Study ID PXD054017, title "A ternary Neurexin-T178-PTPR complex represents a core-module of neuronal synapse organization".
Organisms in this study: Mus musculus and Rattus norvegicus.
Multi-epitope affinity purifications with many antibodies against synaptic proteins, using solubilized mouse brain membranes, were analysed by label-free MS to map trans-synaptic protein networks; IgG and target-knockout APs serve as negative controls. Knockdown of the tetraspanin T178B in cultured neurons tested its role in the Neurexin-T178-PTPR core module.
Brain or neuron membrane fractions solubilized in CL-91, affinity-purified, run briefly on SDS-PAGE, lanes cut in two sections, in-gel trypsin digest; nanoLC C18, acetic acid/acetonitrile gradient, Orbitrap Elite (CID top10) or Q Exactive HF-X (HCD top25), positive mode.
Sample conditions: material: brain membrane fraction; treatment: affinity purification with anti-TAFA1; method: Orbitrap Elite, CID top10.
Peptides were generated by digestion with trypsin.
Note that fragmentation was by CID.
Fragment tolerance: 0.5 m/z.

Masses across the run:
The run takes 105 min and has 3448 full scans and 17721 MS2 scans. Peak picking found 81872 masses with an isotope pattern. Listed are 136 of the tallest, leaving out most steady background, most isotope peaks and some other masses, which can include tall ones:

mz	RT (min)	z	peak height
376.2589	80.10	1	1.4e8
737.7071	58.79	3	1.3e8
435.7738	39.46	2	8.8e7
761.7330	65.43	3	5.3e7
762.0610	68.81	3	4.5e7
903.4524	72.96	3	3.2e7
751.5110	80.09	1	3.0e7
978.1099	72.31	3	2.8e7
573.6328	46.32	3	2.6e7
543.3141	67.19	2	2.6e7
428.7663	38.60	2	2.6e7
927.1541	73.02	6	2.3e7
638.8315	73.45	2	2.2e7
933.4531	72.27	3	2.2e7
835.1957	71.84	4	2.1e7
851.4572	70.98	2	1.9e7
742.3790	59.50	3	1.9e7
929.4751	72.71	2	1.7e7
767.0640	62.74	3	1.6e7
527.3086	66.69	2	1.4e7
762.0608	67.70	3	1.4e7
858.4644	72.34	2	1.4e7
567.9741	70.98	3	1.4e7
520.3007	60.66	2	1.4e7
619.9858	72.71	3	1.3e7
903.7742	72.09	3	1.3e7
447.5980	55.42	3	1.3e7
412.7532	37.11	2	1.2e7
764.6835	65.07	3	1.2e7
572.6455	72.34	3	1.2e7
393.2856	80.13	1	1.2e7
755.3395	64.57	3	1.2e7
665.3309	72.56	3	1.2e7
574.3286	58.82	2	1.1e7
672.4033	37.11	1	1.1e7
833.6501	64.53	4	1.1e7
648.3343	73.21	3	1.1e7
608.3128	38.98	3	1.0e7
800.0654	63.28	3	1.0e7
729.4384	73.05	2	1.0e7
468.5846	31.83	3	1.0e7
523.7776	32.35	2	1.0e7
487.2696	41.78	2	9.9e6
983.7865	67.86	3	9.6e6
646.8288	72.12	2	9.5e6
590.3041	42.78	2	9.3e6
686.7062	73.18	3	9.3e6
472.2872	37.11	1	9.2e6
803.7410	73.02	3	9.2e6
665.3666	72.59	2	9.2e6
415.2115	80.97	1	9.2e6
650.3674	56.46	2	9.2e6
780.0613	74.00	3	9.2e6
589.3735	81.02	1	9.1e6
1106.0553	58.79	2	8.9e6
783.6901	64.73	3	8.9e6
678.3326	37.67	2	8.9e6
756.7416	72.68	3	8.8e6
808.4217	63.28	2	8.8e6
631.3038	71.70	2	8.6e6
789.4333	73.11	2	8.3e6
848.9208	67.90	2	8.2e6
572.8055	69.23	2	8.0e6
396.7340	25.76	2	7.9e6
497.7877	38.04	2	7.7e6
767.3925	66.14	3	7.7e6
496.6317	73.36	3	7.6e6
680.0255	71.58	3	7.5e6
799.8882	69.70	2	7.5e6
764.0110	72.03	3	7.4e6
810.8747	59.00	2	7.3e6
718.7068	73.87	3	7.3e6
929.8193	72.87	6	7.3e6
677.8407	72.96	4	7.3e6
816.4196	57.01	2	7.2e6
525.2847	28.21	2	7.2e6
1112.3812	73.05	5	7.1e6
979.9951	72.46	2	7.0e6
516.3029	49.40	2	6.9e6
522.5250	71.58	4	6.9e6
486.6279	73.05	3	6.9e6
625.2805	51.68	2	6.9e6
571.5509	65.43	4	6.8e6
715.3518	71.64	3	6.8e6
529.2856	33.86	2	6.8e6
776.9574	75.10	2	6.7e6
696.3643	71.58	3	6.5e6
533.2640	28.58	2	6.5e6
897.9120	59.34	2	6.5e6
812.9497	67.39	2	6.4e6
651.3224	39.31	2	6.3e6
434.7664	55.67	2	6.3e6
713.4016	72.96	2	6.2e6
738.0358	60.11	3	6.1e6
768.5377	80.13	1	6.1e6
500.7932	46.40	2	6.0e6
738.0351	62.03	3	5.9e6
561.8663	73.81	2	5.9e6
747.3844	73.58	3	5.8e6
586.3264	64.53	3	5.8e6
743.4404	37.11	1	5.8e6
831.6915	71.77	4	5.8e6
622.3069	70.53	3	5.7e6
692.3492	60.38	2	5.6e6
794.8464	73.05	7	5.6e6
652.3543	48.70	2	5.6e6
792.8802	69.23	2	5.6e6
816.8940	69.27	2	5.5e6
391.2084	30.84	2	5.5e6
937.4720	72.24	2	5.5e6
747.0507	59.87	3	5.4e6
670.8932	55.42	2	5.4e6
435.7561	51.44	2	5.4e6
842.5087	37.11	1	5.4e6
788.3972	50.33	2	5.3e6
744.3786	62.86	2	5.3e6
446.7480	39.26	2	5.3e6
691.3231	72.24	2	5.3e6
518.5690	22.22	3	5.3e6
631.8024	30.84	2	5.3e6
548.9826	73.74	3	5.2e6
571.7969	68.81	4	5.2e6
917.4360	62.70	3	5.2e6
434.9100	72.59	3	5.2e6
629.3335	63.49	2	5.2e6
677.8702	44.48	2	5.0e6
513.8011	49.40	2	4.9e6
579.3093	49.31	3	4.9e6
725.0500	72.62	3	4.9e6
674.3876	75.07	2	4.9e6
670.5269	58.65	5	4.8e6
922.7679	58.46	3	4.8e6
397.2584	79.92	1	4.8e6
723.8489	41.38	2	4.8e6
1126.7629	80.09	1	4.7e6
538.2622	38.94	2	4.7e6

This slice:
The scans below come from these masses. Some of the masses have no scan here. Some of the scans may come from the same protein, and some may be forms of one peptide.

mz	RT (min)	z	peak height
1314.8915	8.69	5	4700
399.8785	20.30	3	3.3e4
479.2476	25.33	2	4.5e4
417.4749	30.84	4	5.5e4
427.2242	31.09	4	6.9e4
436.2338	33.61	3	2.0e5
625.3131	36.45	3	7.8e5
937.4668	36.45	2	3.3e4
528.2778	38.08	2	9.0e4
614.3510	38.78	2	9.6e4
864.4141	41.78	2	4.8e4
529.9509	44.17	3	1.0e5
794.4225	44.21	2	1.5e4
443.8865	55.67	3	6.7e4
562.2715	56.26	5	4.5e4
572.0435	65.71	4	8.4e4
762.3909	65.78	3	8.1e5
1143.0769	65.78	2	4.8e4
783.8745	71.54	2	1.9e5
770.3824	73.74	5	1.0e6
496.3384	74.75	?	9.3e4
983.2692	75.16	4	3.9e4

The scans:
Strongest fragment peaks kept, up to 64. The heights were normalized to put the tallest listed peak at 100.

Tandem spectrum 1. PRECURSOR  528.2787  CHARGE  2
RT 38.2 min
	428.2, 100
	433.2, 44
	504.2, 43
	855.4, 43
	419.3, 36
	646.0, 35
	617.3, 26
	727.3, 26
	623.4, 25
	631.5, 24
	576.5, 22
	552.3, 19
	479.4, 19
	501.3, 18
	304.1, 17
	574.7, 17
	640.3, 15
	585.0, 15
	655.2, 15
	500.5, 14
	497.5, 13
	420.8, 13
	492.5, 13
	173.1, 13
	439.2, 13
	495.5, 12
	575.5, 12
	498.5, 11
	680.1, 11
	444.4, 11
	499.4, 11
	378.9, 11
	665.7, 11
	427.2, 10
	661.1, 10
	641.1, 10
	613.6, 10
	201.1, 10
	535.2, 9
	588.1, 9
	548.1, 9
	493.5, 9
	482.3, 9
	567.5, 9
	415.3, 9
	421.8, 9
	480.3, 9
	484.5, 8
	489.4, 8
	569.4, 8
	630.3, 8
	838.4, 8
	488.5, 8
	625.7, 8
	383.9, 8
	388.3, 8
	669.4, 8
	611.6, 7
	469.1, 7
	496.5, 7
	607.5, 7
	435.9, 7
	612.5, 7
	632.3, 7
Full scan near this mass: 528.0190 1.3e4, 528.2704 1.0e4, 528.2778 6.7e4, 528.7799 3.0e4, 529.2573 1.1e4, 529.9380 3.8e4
Ion assignments: none
Best match: none found

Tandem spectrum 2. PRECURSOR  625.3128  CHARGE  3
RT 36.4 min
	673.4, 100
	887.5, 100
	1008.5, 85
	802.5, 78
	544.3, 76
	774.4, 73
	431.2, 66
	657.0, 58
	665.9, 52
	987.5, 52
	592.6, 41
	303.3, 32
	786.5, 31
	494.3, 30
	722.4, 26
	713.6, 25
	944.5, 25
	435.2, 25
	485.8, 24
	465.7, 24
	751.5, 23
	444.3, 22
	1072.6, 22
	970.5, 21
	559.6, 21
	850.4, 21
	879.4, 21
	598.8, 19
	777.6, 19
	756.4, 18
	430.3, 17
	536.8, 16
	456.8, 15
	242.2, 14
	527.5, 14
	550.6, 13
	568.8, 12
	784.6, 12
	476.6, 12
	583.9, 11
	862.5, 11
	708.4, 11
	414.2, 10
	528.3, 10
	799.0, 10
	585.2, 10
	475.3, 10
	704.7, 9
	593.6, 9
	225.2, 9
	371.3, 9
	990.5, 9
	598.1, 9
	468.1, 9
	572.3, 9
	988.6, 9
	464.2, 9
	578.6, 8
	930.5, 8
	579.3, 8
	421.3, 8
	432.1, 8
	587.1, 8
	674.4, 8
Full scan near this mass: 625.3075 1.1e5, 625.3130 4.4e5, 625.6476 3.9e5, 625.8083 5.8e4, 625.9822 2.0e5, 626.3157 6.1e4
Ion assignments:
303.3,y2
431.2,y3
544.3,y4
802.5,y6
930.5,y7
987.5,y8
494.3,y8++
242.2,b2
774.4,b7
887.5,b8
944.5,b9
1072.6,b10
536.8,b10++
665.9,b12++
722.4,b13++
786.5,b14++
850.4,b15++
414.2,y3-NH3
970.5,y8-NH3
225.2,b2-NH3
756.4,b7-H2O
657.0,b12-H2O++
713.6,b13-H2O++
777.6,b14-H2O++
444.3,b4 or b8++
673.4,y5 or b6
432.1,y3 iso1
988.6,y8 iso1
Best match: KLSDDNTIGQEEIQQR (0.99)
Protein: Spectrin alpha chain, non-erythrocytic 1 (Sptan1, P16546)

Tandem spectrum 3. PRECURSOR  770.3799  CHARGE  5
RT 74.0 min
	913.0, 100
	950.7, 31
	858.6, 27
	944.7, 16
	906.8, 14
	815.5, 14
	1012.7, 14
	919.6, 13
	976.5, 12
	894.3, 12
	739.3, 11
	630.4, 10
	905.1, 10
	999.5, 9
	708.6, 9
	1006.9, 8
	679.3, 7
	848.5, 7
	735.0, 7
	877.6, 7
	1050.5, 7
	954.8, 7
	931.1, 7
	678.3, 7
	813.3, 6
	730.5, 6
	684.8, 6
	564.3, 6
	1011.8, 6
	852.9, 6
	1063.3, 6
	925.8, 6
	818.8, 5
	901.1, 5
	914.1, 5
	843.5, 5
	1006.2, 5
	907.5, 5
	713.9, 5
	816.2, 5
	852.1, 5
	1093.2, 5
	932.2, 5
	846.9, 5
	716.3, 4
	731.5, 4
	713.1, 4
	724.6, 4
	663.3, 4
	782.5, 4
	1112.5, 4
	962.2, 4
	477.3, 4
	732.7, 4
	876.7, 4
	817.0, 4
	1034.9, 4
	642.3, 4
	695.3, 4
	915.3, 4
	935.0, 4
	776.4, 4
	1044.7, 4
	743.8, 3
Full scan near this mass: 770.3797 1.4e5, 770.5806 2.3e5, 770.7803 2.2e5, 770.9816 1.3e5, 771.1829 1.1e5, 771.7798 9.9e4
Ion assignments:
630.4,y5
843.5,y7
919.6,y16++
739.3,y20+++
815.5,y22+++
858.6,y23+++
913.0,y24+++
950.7,y25+++
1012.7,y26+++
813.3,b7
999.5,b8
1112.5,b9
944.7,y8 or y25-H2O+++
Best match: NVEDIELWLYEVEGHLASDDYGKDLTNVQNLQK (0.99)
Protein: Spectrin alpha chain, non-erythrocytic 1 (Sptan1, P16546)

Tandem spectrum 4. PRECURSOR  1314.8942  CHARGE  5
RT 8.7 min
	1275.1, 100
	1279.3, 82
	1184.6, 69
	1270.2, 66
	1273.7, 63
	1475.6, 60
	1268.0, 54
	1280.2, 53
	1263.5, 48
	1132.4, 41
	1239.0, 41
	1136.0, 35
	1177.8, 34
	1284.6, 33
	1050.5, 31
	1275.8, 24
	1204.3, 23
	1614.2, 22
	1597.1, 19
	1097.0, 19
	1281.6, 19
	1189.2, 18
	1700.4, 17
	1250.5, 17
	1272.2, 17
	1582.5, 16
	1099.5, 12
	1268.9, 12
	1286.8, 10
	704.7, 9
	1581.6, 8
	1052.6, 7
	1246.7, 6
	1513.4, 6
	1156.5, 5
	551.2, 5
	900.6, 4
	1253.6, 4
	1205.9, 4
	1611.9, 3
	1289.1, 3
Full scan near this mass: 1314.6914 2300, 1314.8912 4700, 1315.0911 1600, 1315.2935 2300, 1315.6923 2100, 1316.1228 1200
Ion assignments: none
Best match: unassigned

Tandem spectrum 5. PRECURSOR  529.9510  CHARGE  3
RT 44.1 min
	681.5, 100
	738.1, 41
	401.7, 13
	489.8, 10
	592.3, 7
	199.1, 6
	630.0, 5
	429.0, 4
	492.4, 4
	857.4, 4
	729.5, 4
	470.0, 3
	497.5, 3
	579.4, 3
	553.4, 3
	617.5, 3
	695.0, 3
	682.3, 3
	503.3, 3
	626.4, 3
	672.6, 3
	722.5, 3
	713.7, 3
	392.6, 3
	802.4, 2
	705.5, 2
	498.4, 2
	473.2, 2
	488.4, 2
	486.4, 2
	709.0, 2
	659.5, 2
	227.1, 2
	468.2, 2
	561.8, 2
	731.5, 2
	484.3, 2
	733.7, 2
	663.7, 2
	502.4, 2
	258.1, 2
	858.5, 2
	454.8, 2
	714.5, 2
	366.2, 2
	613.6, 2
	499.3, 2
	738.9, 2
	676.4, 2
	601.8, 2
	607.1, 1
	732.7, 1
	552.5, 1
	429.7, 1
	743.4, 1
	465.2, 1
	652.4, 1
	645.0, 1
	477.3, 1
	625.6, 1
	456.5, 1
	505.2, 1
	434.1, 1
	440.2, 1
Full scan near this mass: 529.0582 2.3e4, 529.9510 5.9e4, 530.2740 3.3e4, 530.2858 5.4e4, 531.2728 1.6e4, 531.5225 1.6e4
Ion assignments:
857.4,y7
617.5,y10++
681.5,y11++
738.1,y12++
199.1,a2
858.5,y7 iso1
Best match: LIQE[Dehydrated]QHPEEELIK (0.85) / none of these (0.15)
Protein: Spectrin alpha chain, non-erythrocytic 1 (Sptan1, P16546)

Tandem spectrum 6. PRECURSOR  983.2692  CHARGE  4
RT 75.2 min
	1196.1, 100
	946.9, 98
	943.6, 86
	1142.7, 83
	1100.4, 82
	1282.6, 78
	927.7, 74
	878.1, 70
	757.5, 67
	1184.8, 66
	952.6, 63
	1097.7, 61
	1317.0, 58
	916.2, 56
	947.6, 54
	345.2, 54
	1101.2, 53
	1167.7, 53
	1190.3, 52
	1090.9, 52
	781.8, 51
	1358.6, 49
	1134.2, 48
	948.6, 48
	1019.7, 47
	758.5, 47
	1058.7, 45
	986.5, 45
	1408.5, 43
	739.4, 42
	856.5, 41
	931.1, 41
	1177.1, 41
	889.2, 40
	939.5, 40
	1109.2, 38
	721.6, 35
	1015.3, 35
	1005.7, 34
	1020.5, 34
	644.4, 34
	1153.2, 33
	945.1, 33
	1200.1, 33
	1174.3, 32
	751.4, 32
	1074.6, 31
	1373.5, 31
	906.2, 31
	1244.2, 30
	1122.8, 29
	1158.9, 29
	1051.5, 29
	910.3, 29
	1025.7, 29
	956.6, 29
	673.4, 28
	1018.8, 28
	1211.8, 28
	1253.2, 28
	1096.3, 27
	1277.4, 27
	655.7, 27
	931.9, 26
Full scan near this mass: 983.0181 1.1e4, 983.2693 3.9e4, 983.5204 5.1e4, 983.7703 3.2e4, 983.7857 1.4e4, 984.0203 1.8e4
Ion assignments:
345.2,y3
644.4,y6
757.5,y7
856.5,y8
927.7,y9
1097.7,y11
1184.8,y12
673.4,b6
1142.7,b10
910.3,b16++
1317.0,b24++
1373.5,b25++
Best match: GQQVFLKPDEPPPQPC[Carbamidomethyl]ADSLQDALLSLGAVIDIAGLR isolated at M+1 (0.90)
Protein: cGMP-dependent 3',5'-cyclic phosphodiesterase (Pde2a, Q922S4)

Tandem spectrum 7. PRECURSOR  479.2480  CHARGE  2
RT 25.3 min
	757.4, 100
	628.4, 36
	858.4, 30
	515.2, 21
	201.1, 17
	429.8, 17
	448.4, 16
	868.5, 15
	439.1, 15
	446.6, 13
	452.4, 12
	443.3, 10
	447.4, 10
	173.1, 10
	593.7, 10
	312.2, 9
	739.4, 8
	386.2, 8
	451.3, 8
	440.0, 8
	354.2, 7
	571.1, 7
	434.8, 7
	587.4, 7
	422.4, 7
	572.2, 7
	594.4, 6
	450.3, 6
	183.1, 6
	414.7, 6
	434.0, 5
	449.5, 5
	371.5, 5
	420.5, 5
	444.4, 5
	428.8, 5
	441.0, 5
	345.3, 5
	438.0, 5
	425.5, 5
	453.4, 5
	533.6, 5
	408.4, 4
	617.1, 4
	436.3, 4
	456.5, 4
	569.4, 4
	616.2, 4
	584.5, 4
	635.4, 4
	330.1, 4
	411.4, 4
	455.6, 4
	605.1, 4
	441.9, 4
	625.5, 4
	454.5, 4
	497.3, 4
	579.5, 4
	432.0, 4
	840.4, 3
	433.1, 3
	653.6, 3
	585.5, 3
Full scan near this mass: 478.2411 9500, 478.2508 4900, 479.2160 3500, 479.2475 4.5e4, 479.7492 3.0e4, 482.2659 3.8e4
Ion assignments:
386.2,y3
515.2,y4
628.4,y5
757.4,y6
858.4,y7
429.8,y7++
201.1,b2
443.3,b4
497.3,y4-H2O
739.4,y6-H2O
840.4,y7-H2O
183.1,b2-H2O
312.2,b3-H2O
173.1,a2
Best match: VTELEQE[Dehydrated]K (0.85) / VTELE[Dehydrated]QEK (0.05)
Too few site-determining ions to place the modification firmly.
Protein: Unconventional myosin-Va (Myo5a, Q99104)

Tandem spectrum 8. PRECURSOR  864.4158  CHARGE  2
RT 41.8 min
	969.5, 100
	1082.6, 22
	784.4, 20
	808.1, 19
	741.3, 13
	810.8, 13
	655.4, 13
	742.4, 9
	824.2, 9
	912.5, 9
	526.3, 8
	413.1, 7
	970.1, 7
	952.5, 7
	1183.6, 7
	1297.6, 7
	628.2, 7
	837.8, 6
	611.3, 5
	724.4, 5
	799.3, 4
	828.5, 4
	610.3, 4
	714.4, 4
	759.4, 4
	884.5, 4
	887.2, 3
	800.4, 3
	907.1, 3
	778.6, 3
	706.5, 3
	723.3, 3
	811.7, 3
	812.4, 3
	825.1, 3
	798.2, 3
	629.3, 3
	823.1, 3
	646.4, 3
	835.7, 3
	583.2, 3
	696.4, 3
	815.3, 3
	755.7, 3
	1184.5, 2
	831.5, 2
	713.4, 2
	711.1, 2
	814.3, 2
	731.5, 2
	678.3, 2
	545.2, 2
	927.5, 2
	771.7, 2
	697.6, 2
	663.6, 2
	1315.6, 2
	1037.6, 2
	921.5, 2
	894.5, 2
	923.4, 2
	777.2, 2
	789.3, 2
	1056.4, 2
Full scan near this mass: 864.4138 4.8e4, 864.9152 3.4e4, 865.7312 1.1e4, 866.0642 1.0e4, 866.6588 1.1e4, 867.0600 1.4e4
Ion assignments: none
Best match: unknown

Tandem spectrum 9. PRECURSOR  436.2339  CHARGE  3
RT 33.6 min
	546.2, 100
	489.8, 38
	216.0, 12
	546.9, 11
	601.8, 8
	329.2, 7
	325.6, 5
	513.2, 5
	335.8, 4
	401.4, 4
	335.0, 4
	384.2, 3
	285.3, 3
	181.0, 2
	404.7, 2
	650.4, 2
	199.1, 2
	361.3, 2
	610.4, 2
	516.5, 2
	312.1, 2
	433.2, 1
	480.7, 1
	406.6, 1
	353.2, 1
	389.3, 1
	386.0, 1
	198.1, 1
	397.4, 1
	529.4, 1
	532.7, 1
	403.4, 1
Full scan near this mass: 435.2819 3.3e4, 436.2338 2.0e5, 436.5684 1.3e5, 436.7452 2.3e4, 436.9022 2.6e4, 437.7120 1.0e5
Ion assignments: none
Best match: unknown

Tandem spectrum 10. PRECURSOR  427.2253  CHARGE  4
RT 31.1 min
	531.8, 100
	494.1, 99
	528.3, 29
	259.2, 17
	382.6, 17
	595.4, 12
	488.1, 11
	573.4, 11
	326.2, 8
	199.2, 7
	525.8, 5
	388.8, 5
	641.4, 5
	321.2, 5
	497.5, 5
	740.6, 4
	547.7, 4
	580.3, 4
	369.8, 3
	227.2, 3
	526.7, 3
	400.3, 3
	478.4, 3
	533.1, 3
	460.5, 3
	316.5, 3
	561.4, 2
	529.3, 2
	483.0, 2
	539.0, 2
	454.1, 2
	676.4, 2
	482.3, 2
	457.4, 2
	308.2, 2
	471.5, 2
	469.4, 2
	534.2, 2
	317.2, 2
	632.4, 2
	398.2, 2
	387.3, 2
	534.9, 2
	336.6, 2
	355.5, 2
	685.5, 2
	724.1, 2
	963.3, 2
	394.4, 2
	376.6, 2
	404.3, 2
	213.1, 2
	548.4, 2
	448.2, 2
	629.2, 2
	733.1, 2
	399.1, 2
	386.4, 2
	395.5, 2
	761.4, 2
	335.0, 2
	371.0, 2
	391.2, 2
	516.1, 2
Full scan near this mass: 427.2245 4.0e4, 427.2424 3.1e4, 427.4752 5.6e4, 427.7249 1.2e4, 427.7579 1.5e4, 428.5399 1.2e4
Ion assignments:
460.5,y8++
573.4,y10++
382.6,y10+++
676.4,y12++
740.6,y13++
494.1,y13+++
531.8,y14+++
227.2,b2
561.4,b5
595.4,b11++
488.1,y13-H2O+++
641.4,b6-NH3
199.2,a2
259.2,y4++ or y2-NH3
Best match: LIQS[Dehydrated]HPESAEDLKEK (0.85) / none of these (0.15)
Protein: Spectrin alpha chain, non-erythrocytic 1 (Sptan1, P16546)

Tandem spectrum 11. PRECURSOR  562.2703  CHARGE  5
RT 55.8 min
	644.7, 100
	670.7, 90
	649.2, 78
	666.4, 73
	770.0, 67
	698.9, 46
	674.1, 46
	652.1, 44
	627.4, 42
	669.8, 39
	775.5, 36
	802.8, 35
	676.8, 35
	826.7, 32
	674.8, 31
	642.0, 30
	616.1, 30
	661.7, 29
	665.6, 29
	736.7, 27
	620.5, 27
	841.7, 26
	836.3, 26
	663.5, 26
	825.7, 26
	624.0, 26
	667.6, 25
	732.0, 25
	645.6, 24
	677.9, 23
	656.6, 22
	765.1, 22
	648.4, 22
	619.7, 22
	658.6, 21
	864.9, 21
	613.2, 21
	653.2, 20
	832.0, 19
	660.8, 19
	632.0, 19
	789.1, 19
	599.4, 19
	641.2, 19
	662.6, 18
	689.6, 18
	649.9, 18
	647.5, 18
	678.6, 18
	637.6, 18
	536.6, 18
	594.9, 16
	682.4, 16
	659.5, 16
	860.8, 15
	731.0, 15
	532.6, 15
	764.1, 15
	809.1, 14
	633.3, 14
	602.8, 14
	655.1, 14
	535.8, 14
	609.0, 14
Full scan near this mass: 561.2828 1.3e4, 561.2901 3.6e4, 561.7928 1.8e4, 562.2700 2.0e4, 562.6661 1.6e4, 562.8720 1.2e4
Ion assignments: none
Best match: unassigned

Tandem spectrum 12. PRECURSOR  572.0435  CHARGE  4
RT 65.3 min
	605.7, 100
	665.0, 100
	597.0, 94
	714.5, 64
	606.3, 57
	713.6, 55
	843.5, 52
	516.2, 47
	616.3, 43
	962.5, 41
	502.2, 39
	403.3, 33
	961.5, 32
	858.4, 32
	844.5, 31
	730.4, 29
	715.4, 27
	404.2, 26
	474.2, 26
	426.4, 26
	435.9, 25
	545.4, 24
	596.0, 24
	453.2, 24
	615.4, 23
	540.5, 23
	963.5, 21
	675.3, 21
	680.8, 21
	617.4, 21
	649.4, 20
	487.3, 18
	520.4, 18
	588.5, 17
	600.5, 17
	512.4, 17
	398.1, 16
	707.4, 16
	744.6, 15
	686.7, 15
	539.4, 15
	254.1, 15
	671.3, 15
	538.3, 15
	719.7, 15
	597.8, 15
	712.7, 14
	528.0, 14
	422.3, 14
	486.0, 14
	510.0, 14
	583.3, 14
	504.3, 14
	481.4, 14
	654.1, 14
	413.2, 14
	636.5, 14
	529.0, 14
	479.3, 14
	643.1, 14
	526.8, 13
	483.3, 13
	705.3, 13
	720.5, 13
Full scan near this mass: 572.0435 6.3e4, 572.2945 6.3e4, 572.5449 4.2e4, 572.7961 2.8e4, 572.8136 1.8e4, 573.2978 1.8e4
Ion assignments:
487.3,y4
616.3,y5
843.5,y7
636.5,y11++
665.0,y12++
714.5,y13++
858.4,b8
254.1,b3-H2O
617.4,y5 iso1
844.5,y7 iso1
Best match: EAALTNEEVGADLEQVEVLQK (0.90)
Protein: Spectrin alpha chain, non-erythrocytic 1 (Sptan1, P16546)

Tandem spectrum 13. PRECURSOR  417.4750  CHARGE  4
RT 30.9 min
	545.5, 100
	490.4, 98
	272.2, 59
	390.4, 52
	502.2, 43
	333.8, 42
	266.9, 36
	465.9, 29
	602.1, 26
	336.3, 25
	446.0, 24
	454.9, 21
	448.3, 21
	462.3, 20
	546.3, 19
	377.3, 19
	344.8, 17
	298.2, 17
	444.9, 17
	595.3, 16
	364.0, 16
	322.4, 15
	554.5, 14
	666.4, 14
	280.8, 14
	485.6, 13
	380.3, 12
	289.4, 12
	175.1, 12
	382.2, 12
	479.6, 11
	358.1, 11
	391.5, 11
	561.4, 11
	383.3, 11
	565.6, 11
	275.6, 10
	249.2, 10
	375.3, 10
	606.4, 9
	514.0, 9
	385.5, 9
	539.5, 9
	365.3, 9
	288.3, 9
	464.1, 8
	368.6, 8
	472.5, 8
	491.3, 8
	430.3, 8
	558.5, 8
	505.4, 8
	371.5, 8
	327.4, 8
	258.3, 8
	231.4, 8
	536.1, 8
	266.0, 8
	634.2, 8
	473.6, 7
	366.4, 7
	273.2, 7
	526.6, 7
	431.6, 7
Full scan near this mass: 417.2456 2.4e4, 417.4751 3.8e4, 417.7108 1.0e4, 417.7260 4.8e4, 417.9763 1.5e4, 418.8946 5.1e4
Ion assignments: none
Best match: not identified

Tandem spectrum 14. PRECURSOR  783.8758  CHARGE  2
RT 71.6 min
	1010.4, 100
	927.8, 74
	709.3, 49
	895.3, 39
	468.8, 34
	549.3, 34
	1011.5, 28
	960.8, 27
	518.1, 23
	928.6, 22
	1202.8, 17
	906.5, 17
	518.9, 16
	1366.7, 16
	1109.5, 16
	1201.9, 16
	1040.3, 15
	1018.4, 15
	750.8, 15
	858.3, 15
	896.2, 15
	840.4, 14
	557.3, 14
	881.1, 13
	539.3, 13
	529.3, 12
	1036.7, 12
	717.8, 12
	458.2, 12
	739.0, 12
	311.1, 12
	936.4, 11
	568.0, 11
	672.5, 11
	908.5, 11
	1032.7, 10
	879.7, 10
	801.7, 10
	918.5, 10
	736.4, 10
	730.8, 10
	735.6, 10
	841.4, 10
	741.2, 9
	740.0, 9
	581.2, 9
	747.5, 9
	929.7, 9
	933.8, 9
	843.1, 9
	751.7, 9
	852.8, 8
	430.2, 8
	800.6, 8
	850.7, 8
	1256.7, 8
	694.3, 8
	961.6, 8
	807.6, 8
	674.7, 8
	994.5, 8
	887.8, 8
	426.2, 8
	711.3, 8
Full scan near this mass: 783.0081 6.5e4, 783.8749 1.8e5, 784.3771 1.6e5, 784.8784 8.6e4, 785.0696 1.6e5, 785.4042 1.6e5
Ion assignments:
549.3,y5
709.3,y6
895.3,y7
1010.4,y8
1109.5,y9
1256.7,y10
311.1,b3
458.2,b4
557.3,b5
858.3,b7
1018.4,b8
539.3,b5-H2O
840.4,b7-H2O
430.2,a4
529.3,a5
841.4,b7-H2O iso1
896.2,y7 iso1
1011.5,y8 iso1
Best match: S[Dehydrated]IQFVDWC[Carbamidomethyl]PTGFK (0.80) / none of these (0.20)
Protein: Tubulin alpha-1B chain (Tuba1b, P05213) (or a close relative), if the peptide is right

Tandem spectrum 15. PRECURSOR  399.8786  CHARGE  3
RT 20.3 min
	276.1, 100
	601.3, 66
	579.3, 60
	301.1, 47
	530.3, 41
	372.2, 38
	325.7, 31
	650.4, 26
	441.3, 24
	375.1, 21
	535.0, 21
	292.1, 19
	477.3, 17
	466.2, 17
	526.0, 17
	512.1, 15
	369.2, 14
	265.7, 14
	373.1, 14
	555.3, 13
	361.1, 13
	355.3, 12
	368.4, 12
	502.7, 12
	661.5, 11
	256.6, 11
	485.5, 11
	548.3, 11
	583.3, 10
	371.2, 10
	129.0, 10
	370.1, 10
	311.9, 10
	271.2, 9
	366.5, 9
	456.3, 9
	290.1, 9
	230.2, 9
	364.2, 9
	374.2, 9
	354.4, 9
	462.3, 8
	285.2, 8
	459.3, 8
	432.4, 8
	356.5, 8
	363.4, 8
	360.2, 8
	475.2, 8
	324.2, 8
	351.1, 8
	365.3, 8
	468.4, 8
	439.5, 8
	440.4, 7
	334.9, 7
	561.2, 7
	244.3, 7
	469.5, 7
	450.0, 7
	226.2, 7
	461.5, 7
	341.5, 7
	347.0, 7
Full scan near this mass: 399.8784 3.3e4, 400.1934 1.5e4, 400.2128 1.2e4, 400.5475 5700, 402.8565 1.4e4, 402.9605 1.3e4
Ion assignments:
372.2,y3
459.3,y4
530.3,y5
265.7,y5++
601.3,y6
301.1,y6++
535.0,y10++
334.9,b6++
271.2,y2-H2O
369.2,b3-H2O
466.2,b4-H2O
325.7,b6-H2O++
230.2,a2 or y4++
373.1,y3 iso1
Best match: EKEPIAAST[Dehydrated]NR (0.75) / none of these (0.25)
Protein: Spectrin alpha chain, non-erythrocytic 1 (Sptan1, P16546), if the peptide is right

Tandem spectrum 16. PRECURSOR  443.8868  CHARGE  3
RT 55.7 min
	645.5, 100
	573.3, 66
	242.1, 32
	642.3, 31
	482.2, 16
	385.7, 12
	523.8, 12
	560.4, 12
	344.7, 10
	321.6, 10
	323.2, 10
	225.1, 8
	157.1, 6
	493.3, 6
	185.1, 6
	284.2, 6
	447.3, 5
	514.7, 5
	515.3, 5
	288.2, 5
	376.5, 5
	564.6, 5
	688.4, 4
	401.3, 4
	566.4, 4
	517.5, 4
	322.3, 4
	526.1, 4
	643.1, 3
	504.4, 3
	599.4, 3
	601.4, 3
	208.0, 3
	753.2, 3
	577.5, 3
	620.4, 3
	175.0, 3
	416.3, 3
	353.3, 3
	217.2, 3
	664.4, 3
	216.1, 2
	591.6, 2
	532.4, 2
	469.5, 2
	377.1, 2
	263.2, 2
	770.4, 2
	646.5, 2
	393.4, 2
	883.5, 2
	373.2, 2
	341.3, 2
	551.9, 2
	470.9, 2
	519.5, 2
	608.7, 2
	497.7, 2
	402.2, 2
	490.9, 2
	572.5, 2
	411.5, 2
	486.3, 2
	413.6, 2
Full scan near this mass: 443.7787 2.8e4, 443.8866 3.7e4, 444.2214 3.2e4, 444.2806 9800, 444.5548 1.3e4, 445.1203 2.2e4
Ion assignments:
482.2,y3
642.3,y4
321.6,y4++
770.4,y5
385.7,y5++
883.5,y6
523.8,y7++
573.3,y8++
185.1,b2
284.2,b3
447.3,b4
560.4,b5
688.4,b6
344.7,b6++
Best match: AIVYLQC[Carbamidomethyl]C[Carbamidomethyl]FR (0.99)
Protein: Unconventional myosin-Va (Myo5a, Q99104)

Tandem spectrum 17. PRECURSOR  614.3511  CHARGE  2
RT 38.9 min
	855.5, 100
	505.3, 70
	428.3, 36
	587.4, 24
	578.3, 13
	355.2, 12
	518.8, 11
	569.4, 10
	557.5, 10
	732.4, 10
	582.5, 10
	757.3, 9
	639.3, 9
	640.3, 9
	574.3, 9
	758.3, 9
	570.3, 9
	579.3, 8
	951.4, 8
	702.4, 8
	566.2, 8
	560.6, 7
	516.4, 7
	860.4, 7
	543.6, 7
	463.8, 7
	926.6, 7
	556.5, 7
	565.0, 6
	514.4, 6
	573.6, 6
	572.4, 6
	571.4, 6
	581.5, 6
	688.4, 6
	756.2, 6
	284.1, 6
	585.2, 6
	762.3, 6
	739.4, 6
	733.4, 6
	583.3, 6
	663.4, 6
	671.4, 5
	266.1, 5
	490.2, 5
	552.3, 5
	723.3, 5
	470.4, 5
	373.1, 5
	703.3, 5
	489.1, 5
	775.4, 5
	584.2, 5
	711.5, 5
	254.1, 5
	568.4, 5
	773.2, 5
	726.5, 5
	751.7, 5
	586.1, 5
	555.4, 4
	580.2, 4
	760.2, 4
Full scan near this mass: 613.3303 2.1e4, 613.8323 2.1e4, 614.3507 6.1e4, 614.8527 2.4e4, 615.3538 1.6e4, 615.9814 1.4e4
Ion assignments:
557.5,y5
855.5,y8
428.3,y8++
926.6,y9
505.3,y10-H2O++
284.1,b3-H2O
355.2,b4-H2O
951.4,b10-NH3
Best match: LSTAPSNSPILK (0.99)
Protein: Angiomotin-like protein 1 (Amotl1, Q9D4H4)

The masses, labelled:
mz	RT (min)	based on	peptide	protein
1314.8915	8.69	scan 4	unknown	-
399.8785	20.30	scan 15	EKEPIAAST[Dehydrated]NR (uncertain)	Sptan1, if the peptide is right
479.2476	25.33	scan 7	VTELEQE[Dehydrated]K (site uncertain)	Myo5a
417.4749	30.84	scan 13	unknown	-
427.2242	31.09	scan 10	LIQS[Dehydrated]HPESAEDLKEK	Sptan1
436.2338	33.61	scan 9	unknown	-
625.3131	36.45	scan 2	KLSDDNTIGQEEIQQR	Sptan1
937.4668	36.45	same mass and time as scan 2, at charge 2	KLSDDNTIGQEEIQQR	Sptan1
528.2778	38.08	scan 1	unknown	-
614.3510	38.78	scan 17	LSTAPSNSPILK	Amotl1
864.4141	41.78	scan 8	unknown	-
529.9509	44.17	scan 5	LIQE[Dehydrated]QHPEEELIK	Sptan1
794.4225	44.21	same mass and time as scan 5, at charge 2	LIQE[Dehydrated]QHPEEELIK	Sptan1
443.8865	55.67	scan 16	AIVYLQC[Carbamidomethyl]C[Carbamidomethyl]FR	Myo5a
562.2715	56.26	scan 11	unknown	-
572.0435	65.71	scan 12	EAALTNEEVGADLEQVEVLQK	Sptan1
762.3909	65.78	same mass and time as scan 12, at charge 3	EAALTNEEVGADLEQVEVLQK	Sptan1
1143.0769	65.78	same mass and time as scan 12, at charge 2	EAALTNEEVGADLEQVEVLQK	Sptan1
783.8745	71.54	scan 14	S[Dehydrated]IQFVDWC[Carbamidomethyl]PTGFK (uncertain)	Tuba1b (or a close relative), if the peptide is right
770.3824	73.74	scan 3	NVEDIELWLYEVEGHLASDDYGKDLTNVQNLQK	Sptan1
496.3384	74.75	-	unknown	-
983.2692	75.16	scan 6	GQQVFLKPDEPPPQPC[Carbamidomethyl]ADSLQDALLSLGAVIDIAGLR isolated at M+1	Pde2a

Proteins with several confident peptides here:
- Scans 2, 3, 5, 10 and 12: 5 peptides of Spectrin alpha chain, non-erythrocytic 1 (Sptan1, P16546). These scans cover residues 215-227, 686-718, 1111-1131, 1299-1313 and 1829-1844 of its 2472 residues. Scan 15 may belong here too.
- Scans 7 and 16: 2 peptides of Unconventional myosin-Va (Myo5a, Q99104). These scans cover residues 888-897 and 1162-1169 of its 1853 residues.